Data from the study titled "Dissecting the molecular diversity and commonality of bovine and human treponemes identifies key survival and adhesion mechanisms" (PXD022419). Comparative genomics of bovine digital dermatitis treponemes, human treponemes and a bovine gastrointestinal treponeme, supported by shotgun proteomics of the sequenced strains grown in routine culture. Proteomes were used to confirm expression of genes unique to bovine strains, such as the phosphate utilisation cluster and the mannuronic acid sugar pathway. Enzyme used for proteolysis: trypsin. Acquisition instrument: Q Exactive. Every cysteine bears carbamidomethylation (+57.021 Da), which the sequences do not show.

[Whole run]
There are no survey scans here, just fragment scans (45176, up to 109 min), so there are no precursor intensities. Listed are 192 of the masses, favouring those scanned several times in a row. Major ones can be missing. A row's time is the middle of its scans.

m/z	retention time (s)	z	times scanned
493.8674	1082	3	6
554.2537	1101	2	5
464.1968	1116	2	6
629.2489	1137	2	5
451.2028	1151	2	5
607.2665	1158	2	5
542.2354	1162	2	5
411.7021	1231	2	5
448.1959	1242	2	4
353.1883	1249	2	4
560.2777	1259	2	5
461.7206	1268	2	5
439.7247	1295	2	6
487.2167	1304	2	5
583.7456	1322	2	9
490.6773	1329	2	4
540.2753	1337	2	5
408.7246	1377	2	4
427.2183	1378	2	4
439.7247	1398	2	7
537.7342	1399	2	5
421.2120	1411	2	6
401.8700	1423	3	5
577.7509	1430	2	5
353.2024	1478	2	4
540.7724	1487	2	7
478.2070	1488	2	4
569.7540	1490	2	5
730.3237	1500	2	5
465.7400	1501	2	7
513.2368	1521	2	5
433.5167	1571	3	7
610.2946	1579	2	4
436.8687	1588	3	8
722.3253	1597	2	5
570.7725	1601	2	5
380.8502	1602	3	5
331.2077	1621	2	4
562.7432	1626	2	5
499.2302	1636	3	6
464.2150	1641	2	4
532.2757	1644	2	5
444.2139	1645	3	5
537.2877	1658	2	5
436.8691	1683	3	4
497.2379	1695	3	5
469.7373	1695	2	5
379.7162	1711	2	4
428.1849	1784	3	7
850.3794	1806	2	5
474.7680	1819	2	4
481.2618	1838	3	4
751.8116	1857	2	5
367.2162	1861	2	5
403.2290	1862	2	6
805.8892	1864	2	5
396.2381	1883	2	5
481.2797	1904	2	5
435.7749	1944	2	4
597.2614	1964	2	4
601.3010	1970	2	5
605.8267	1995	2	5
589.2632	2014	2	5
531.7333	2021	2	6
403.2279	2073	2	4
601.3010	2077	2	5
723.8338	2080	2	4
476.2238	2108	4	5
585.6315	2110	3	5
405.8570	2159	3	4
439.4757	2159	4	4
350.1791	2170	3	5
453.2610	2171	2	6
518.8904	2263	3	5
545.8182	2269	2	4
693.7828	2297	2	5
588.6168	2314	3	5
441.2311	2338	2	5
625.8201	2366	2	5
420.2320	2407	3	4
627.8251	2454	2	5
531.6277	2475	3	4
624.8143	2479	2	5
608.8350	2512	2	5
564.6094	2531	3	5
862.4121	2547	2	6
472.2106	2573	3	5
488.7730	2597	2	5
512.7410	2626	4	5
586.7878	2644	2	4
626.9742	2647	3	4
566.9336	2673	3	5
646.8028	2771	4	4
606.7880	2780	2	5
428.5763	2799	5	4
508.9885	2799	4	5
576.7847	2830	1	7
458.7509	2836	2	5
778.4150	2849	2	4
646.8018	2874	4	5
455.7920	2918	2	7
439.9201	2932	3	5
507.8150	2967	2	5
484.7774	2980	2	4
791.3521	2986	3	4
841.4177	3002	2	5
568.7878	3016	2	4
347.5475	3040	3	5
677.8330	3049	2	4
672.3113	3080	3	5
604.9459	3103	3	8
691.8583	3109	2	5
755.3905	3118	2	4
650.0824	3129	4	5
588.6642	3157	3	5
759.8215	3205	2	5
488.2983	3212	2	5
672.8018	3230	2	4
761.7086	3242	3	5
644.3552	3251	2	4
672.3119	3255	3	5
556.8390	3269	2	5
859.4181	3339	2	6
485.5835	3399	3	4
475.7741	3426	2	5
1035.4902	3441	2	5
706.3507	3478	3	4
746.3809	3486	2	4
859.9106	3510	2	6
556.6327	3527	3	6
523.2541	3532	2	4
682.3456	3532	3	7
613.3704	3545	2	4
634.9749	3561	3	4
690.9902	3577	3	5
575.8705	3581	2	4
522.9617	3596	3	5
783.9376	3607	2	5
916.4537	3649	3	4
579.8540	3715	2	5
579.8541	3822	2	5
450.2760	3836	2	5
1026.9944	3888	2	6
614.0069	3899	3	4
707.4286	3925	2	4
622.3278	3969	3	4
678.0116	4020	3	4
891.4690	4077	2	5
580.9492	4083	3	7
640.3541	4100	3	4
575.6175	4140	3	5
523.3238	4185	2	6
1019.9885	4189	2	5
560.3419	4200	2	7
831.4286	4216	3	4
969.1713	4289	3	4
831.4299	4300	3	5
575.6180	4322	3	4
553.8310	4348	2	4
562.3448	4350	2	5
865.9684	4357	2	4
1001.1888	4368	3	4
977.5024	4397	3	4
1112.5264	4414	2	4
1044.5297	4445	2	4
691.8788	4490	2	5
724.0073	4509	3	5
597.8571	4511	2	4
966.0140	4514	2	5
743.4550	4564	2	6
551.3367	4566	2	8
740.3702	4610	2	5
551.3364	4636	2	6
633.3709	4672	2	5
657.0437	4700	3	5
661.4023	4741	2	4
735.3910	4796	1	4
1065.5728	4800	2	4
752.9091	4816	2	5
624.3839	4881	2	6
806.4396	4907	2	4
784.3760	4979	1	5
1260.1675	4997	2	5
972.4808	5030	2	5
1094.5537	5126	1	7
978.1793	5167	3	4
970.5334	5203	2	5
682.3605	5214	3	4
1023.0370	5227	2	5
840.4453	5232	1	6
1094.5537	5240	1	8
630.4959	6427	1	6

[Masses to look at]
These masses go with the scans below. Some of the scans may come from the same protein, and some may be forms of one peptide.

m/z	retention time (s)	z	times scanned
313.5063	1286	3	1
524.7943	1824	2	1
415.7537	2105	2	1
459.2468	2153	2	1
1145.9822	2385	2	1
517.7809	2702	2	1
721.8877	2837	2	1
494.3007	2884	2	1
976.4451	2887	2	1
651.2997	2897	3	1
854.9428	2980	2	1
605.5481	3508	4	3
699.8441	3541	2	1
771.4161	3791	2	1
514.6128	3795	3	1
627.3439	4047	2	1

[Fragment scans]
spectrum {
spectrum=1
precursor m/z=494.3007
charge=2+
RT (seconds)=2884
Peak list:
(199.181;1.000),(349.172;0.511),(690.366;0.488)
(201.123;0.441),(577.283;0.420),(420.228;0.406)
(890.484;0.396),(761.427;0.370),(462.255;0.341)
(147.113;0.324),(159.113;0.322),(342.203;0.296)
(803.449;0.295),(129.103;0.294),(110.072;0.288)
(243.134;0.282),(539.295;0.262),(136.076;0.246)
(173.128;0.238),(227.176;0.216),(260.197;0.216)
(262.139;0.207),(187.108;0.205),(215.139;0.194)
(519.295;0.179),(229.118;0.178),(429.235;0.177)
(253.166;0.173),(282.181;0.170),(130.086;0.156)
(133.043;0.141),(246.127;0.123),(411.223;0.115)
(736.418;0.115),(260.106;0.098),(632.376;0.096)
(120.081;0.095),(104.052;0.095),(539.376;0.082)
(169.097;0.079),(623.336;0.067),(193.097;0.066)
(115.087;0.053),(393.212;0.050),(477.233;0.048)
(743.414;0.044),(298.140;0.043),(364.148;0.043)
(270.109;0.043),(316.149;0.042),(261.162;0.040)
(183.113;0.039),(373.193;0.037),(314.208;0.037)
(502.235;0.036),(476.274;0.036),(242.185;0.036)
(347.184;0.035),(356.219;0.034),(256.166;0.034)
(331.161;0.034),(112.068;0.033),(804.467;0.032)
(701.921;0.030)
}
Sequences that fit:
* LIEIVCLK (99%)
Peak identities:
mz,ion
199.18,a2
420.23,y3
761.43,y6
147.11,y1
342.20,internal-EIV
129.10,y1-18
227.18,b2
260.20,y2
519.30,y4
130.09,y1-17
133.04,imm C(cam)
632.38,y5
743.41,y6-18
373.19,internal-IVC
502.24,internal-EIVC
242.19,y2-18
356.22,b3

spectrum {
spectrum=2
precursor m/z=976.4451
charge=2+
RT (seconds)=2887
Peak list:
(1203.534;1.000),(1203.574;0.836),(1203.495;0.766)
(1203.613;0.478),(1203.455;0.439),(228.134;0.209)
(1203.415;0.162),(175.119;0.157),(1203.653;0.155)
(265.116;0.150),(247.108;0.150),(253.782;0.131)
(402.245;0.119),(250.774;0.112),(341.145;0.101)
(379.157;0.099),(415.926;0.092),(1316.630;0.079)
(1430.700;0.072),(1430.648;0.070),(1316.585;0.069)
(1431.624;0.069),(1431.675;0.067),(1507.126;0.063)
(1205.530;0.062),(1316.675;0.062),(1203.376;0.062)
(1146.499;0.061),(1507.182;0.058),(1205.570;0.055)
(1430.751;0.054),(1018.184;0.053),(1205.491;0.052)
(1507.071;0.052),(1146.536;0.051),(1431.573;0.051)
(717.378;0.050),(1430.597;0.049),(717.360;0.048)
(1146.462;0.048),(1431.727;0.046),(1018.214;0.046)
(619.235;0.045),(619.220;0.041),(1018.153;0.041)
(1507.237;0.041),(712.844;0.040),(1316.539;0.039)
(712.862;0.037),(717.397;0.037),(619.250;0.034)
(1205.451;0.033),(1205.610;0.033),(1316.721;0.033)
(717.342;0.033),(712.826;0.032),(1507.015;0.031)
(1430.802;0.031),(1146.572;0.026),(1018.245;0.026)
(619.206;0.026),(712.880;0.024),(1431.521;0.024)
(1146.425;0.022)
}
Sequences that fit:
* AGETYNIGGENEWENIR (90%)
Peak identities:
mz,ion
1203.53,y10
228.13,internal-IGG
175.12,y1
402.25,y3
341.15,b4-18
1316.63,y11
1430.65,y12
1146.54,y9
717.36,y5
619.24,b6-17

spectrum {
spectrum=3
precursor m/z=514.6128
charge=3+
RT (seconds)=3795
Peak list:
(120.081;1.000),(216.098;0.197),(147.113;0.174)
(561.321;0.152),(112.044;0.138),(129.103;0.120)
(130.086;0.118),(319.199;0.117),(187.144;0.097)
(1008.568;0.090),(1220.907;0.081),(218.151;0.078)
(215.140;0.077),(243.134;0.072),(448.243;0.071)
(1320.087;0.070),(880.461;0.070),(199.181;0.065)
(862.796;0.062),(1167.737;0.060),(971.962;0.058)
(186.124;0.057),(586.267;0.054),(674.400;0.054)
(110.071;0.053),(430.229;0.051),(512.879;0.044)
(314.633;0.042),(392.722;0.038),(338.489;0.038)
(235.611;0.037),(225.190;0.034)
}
Sequences that fit:
* TNVFGTFTLLETAK (99%)
Peak identities:
mz,ion
120.08,imm F
216.10,b2
147.11,y1
561.32,y5
129.10,y1-18
130.09,y1-17
319.20,y3
187.14,internal-TL-28
218.15,y2
215.14,internal-TL
243.13,internal-LE
448.24,y4
674.40,y6
430.23,y4-18

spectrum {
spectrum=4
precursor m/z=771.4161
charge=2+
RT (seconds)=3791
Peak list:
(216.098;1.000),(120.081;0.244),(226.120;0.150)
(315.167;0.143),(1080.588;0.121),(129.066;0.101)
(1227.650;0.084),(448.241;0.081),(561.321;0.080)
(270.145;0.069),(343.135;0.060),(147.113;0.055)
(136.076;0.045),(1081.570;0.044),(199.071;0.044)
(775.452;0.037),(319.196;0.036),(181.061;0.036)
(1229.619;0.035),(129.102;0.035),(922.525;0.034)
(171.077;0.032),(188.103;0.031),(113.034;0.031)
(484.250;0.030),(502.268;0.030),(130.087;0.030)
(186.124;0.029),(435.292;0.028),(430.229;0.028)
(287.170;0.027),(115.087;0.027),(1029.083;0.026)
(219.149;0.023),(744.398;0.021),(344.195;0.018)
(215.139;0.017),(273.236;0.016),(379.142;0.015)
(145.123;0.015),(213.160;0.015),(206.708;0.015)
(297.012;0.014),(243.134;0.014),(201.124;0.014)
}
The same neutral mass as scan 3, at another charge and at about the same time. Shared peaks include that scan's b2, y1, y3, y4 and y5.
Sequences that fit:
* TNVFGTFTLLETAK (99%)
Peak identities:
mz,ion
216.10,b2
120.08,imm F
315.17,b3
1080.59,y10
1227.65,y11
448.24,y4
561.32,y5
147.11,y1
199.07,b2-17
775.45,y7
319.20,y3
129.10,y1-18
922.53,y8
188.10,a2
130.09,y1-17
430.23,y4-18
287.17,a3
215.14,internal-TL
243.13,internal-LE
201.12,y2-17

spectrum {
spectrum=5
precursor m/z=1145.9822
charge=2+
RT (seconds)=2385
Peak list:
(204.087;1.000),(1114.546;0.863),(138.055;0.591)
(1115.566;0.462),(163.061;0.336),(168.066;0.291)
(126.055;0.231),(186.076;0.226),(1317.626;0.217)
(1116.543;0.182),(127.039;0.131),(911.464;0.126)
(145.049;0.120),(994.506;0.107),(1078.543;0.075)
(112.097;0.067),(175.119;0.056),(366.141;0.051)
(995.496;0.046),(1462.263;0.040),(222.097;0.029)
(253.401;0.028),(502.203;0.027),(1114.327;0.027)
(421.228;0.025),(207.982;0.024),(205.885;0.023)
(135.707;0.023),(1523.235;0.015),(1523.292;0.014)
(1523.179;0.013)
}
Sequences that fit: not identified

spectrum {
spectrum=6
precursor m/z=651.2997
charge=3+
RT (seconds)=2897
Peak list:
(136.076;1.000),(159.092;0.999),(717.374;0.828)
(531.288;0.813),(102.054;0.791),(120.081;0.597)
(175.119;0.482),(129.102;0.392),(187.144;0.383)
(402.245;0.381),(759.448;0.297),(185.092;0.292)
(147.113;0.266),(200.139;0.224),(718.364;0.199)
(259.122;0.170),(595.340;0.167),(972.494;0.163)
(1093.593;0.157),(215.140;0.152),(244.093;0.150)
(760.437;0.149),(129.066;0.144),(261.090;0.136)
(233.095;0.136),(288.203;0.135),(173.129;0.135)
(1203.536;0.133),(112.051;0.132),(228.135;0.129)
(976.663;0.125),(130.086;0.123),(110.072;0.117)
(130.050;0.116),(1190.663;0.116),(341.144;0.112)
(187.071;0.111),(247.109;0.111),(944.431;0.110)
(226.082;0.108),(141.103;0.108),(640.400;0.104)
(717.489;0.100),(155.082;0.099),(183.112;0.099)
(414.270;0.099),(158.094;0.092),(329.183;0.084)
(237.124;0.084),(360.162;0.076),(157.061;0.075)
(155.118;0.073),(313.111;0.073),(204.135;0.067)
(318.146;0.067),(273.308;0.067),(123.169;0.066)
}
Same neutral mass as scan 2, at another charge and at about the same time. The peaks in common include that scan's y1, y3, y5 and y10.
Sequences that fit:
* AGETYNIGGENEWENIR (90%)
Peak identities:
mz,ion
136.08,imm Y
159.09,imm W
717.37,y5
531.29,y4
102.05,imm E
175.12,y1
402.25,y3
200.14,internal-NI-28
244.09,internal-EN
129.07,b2
288.20,y2
1203.54,y10
228.14,internal-NI
341.14,b4-18
187.07,internal-GE
226.08,internal-EN-18
158.09,y1-17

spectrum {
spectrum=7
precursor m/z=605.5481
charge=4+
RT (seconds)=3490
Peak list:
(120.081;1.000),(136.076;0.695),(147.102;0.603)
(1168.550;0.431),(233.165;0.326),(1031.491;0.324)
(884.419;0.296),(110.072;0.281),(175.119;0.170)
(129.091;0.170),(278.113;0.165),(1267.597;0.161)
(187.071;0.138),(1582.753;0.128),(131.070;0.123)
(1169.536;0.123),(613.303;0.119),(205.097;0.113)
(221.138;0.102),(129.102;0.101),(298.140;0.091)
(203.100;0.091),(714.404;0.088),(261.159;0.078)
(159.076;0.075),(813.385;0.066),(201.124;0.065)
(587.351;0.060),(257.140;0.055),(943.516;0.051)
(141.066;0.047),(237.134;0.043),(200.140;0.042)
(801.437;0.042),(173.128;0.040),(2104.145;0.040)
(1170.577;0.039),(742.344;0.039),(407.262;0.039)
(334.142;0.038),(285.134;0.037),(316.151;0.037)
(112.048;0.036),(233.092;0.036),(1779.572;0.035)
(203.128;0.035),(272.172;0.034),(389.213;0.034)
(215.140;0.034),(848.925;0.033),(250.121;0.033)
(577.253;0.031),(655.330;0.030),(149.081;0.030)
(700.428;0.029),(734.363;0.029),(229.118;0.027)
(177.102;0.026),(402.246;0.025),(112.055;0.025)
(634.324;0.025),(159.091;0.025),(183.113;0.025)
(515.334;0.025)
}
Sequences that fit:
* IFGEYNIDTVVHFAAESHVDR (99%)
Peak identities:
mz,ion
120.08,imm F
136.08,imm Y
1168.55,y10
233.17,a2
1031.49,y9
884.42,y8
110.07,imm H
175.12,y1
278.11,internal-YN
1267.60,y11
187.07,internal-GE
1582.75,y14
613.30,y5
205.10,internal-FG
298.14,internal-DTV-18
261.16,b2
159.08,internal-GE-28
813.39,y7
201.12,internal-TV
257.14,internal-HF-28
237.13,internal-VH
173.13,internal-TV-28
742.34,y6
334.14,internal-FGE
285.13,internal-HF
316.15,internal-DTV
389.21,y3
734.36,y13^2
229.12,internal-ID
177.10,internal-FG-28
183.11,internal-TV-18

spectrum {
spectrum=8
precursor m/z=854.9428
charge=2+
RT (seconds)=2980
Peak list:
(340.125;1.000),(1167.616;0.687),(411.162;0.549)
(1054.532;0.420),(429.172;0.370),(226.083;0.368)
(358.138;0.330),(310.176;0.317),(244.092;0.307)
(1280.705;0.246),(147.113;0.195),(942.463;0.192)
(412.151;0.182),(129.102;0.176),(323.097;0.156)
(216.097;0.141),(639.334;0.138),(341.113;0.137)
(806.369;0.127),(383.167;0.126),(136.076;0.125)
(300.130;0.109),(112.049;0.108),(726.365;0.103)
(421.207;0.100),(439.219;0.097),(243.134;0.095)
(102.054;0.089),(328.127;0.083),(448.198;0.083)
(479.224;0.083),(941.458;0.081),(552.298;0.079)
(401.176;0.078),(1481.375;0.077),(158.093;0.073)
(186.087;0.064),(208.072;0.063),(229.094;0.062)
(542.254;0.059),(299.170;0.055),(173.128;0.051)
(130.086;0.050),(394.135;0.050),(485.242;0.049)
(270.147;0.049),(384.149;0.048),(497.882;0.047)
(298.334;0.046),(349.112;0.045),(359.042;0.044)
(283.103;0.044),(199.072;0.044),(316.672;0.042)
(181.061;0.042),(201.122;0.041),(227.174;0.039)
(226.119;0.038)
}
Sequences that fit:
* ENNAILLNTSSLEYK (99%)
Peak identities:
mz,ion
340.13,b3-18
1167.62,y10
411.16,b4-18
1054.53,y9
429.17,b4
226.08,b2-18
358.14,b3
310.18,y2
244.09,b2
1280.71,y11
147.11,y1
412.15,b4-17
129.10,y1-18
216.10,a2
639.33,y5
341.11,b3-17
136.08,imm Y
300.13,internal-NNA
726.37,y6
421.21,y3-18
439.22,y3
243.13,internal-LE
102.05,a1
941.46,y8
552.30,y4
401.18,a4
158.09,internal-NA-28
186.09,internal-NA
229.09,internal-NN
542.25,b5
299.17,internal-NAI
173.13,internal-SL-28
130.09,y1-17
201.12,internal-SL
227.17,internal-IL

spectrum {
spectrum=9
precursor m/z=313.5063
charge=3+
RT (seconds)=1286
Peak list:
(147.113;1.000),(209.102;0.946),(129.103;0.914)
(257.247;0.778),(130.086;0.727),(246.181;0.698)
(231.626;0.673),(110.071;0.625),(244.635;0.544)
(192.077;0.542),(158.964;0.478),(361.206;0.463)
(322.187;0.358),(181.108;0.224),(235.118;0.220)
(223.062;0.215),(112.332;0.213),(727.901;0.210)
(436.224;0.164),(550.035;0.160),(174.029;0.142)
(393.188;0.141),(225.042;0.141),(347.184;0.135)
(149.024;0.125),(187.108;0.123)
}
Sequences that fit:
* AHLNAADVK (90%)
Peak identities:
mz,ion
147.11,y1
209.10,b2
129.10,y1-18
130.09,y1-17
246.18,y2
110.07,imm H
361.21,y3
322.19,b3
181.11,y3^2
436.22,b4

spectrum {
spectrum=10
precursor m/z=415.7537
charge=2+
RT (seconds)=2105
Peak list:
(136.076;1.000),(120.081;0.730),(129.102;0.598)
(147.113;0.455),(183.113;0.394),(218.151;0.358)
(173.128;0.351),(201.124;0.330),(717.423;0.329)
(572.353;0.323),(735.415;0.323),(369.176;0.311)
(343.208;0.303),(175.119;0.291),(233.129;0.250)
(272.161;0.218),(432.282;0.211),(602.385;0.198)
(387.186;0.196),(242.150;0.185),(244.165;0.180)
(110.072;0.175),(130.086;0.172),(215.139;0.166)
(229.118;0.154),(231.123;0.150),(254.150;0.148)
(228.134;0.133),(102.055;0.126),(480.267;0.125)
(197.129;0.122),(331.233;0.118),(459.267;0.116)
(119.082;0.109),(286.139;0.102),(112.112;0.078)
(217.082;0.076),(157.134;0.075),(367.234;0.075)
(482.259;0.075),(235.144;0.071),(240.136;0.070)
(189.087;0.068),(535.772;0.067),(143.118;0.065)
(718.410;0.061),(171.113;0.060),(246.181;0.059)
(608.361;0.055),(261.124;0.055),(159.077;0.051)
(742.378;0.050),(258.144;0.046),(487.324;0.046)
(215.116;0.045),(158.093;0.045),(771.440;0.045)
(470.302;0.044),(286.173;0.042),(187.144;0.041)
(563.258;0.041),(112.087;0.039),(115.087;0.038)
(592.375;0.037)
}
Sequences that fit:
* IDGITLAK (99%)
Peak identities:
mz,ion
129.10,y1-18
147.11,y1
218.15,y2
201.12,a2
717.42,y7
272.16,internal-GIT
432.28,y4
602.39,y6
387.19,internal-DGIT
130.09,y1-17
229.12,b2
254.15,internal-GIT-18
331.23,y3
286.14,b3
482.26,b5-18
258.14,a3

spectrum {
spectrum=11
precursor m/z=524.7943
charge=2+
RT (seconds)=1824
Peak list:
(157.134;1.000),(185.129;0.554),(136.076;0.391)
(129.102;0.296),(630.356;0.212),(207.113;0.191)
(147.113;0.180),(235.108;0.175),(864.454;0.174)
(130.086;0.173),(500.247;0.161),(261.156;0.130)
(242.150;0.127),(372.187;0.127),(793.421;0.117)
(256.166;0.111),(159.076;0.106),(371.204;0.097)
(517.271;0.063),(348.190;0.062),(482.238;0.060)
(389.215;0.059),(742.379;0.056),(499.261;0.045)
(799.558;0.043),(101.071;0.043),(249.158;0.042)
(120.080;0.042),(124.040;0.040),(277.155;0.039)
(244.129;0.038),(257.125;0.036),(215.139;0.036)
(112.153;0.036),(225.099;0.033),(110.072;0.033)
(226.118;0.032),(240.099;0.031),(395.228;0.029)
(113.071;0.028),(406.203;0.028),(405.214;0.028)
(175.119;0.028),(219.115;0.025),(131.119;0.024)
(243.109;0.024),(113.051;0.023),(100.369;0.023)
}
Sequences that fit:
* ALAYLQQNK (99%)
Peak identities:
mz,ion
157.13,a2
185.13,b2
136.08,imm Y
129.10,y1-18
630.36,y5
207.11,internal-AY-28
147.11,y1
235.11,internal-AY
864.45,y7
130.09,y1-17
500.25,y4-17
261.16,y2
242.15,internal-LQ
372.19,y3-17
793.42,y6
256.17,b3
371.20,y3-18
517.27,y4
348.19,internal-LAY
389.22,y3
499.26,y4-18
101.07,imm Q
249.16,internal-YL-28
277.16,internal-YL
244.13,y2-17
257.13,internal-QQ
405.21,internal-YLQ
243.11,internal-QN

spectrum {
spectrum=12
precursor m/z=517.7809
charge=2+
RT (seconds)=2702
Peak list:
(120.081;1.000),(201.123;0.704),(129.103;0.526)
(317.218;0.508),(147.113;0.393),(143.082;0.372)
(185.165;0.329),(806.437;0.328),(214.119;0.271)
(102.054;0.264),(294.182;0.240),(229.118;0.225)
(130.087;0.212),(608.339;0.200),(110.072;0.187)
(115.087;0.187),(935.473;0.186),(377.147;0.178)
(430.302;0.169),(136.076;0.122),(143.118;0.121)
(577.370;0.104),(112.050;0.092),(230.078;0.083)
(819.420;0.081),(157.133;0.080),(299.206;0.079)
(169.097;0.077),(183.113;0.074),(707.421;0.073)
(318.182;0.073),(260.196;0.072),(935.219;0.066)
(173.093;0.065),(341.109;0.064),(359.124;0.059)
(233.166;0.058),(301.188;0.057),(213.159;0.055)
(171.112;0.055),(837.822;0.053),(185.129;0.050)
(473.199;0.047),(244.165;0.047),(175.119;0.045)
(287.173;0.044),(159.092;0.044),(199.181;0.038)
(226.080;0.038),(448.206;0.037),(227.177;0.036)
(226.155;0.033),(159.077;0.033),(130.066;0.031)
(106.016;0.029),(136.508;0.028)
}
Sequences that fit:
* VENDFLGLK (99%)
Peak identities:
mz,ion
120.08,imm F
201.12,a2
129.10,y1-18
317.22,y3
147.11,y1
806.44,y7
102.05,imm E
229.12,b2
130.09,y1-17
377.15,internal-NDF
430.30,y4
143.12,internal-LG-28
577.37,y5
230.08,internal-ND
299.21,y3-18
318.18,internal-FLG
260.20,y2
171.11,internal-LG

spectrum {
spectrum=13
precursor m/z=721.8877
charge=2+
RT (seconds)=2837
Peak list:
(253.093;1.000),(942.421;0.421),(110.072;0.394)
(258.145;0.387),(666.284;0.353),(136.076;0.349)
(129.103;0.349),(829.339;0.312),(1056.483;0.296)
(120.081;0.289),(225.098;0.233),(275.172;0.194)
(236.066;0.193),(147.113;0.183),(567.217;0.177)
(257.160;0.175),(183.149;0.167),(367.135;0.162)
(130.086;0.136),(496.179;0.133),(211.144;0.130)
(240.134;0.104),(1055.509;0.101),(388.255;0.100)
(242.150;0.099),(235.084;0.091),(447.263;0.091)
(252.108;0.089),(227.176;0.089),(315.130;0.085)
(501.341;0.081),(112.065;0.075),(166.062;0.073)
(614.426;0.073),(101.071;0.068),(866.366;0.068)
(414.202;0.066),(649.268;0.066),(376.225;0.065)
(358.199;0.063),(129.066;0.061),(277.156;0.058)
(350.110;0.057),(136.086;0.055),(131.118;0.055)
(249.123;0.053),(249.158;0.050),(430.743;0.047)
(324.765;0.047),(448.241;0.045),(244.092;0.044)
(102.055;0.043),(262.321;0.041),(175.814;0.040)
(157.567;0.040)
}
Sequences that fit:
* DHNEAVYLILQK (99%)
Peak identities:
mz,ion
253.09,b2
942.42,b8
110.07,imm H
258.15,y2-17
666.28,b6
136.08,imm Y
129.10,y1-18
829.34,b7
225.10,a2
275.17,y2
147.11,y1
567.22,b5
257.16,y2-18
367.14,b3
130.09,y1-17
496.18,b4
1055.51,b9
388.26,y3
242.15,internal-LQ
235.08,b2-18
447.26,internal-AVYL
252.11,internal-HN
227.18,internal-LI
315.13,internal-NEA
501.34,y4
614.43,y5
101.07,imm Q
376.23,internal-VYL
277.16,internal-YL
350.11,b3-17
249.16,internal-YL-28
244.09,internal-NE
102.06,imm E

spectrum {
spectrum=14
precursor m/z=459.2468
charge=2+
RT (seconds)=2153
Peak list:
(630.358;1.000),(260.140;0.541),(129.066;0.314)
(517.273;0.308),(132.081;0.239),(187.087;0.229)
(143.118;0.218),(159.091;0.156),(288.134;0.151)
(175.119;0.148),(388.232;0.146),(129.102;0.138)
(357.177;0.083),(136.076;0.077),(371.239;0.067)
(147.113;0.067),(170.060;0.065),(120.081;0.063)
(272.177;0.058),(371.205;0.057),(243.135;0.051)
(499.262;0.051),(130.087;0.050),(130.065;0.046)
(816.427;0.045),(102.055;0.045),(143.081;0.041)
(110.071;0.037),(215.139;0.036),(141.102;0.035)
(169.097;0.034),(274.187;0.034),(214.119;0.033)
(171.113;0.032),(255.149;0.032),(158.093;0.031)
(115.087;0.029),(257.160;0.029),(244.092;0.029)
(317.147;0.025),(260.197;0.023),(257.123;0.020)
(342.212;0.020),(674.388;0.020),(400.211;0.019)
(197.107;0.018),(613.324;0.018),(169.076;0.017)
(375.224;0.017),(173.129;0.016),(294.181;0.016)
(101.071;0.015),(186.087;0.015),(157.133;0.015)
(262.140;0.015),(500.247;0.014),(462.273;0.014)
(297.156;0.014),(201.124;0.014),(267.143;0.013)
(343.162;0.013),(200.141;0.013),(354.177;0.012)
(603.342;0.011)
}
Sequences that fit:
* TWIENVR (99%)
Peak identities:
mz,ion
630.36,y5
260.14,a2
517.27,y4
159.09,imm W
288.13,b2
175.12,y1
388.23,y3
357.18,internal-IEN
371.21,y3-17
243.14,internal-IE
499.26,y4-18
102.06,imm E
215.14,internal-IE-28
274.19,y2
214.12,internal-NV
158.09,y1-17
257.16,y2-17
244.09,internal-EN
400.21,y6-17^2
500.25,y4-17
343.16,internal-ENV

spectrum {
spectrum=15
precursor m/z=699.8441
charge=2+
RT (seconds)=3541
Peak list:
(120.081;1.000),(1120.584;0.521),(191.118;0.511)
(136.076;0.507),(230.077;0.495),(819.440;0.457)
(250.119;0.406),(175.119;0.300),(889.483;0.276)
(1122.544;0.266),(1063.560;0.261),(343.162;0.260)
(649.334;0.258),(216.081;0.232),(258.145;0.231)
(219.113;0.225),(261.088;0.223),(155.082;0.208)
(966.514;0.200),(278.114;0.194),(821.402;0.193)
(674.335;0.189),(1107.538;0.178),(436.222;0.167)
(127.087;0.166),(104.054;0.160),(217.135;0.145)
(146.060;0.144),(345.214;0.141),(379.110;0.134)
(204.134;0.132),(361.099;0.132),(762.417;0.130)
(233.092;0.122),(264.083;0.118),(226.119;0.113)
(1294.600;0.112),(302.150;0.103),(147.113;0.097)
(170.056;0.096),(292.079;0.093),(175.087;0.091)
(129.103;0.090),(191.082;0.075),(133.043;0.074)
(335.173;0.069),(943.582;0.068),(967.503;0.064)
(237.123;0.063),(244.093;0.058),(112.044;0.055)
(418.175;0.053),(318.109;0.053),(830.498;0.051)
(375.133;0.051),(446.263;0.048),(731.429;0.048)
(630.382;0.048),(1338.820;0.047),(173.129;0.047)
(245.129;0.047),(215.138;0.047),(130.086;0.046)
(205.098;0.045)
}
Sequences that fit:
* NYGPFGITLMER at M+1 (90%)
Peak identities:
mz,ion
120.08,imm F
1120.58,y10
136.08,imm Y
819.44,y7
250.12,a2
175.12,y1
1063.56,y9
649.33,y5
261.09,b2-17
155.08,internal-GP
966.51,y8
278.11,b2
127.09,internal-GP-28
104.05,imm M
217.14,internal-PF-28
762.42,y6
302.15,internal-GPF
418.18,y3-17
318.11,b3-17
245.13,internal-PF
215.14,internal-IT
205.10,internal-FG

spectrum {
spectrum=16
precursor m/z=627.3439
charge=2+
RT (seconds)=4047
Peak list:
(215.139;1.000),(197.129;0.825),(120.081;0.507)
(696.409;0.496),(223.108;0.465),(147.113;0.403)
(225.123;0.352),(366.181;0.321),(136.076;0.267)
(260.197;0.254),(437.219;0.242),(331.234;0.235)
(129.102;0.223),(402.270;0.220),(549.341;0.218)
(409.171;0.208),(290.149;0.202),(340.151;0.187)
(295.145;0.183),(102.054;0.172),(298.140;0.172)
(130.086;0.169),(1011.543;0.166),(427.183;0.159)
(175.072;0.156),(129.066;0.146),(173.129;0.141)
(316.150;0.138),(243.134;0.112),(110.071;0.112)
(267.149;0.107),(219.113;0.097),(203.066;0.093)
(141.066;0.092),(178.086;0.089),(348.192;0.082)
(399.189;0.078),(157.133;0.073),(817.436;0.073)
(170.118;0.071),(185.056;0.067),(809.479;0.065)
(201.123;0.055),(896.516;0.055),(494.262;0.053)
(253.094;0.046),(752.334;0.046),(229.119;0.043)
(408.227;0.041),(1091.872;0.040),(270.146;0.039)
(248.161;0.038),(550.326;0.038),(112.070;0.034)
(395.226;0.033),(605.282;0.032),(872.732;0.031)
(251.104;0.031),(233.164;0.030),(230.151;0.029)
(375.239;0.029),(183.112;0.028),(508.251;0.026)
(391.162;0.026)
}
Sequences that fit:
* ELDSLFFAAIK (99%)
Peak identities:
mz,ion
215.14,a2
120.08,imm F
696.41,y6
147.11,y1
225.12,b2-18
366.18,internal-FFA
260.20,y2
437.22,internal-FFAA
331.23,y3
129.10,y1-18
402.27,y4
549.34,y5
290.15,internal-FAA
340.15,b3-18
295.15,internal-FF
102.05,a1
298.14,internal-LDS-18
130.09,y1-17
1011.54,y9
427.18,b4-18
175.07,internal-DS-28
173.13,internal-SL-28
316.15,internal-LDS
243.13,b2
267.15,internal-FF-28
219.11,internal-FA
203.07,internal-DS
348.19,internal-SLF
185.06,internal-DS-18
201.12,internal-SL
896.52,y8
229.12,internal-LD
408.23,internal-LFF
183.11,internal-SL-18

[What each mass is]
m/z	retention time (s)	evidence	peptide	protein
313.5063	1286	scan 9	AHLNAADVK	rfbB
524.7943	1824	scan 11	ALAYLQQNK	galK
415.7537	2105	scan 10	IDGITLAK	galK
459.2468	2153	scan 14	TWIENVR	rfbB
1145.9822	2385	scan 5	not assigned	-
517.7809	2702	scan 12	VENDFLGLK	galK
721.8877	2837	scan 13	DHNEAVYLILQK	rfbB
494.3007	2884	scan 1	LIEIVCLK	rfbB
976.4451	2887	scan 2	AGETYNIGGENEWENIR	rfbB
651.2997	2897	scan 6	AGETYNIGGENEWENIR	rfbB
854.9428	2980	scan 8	ENNAILLNTSSLEYK	galK
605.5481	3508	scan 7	IFGEYNIDTVVHFAAESHVDR	rfbB
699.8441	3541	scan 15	NYGPFGITLMER at M+1	-
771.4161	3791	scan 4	TNVFGTFTLLETAK	rfbB
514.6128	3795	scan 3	TNVFGTFTLLETAK	rfbB
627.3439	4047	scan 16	ELDSLFFAAIK	galK

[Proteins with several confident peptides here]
- Scans 1, 2, 3, 4, 6, 7, 9, 13 and 14: 7 peptides of dTDP-glucose 4,6-dehydratase (rfbB, S6A7U9, Treponema pedis). These scans cover residues 82-102, 113-126, 243-254, 257-273, 278-294 and 345-351 of its 366 residues.
- Scans 8, 10, 11, 12 and 16: 5 peptides of Galactokinase (galK, S5ZYL5, Treponema pedis). These scans cover residues 155-162, 167-175, 189-203, 240-248 and 326-336 of its 396 residues.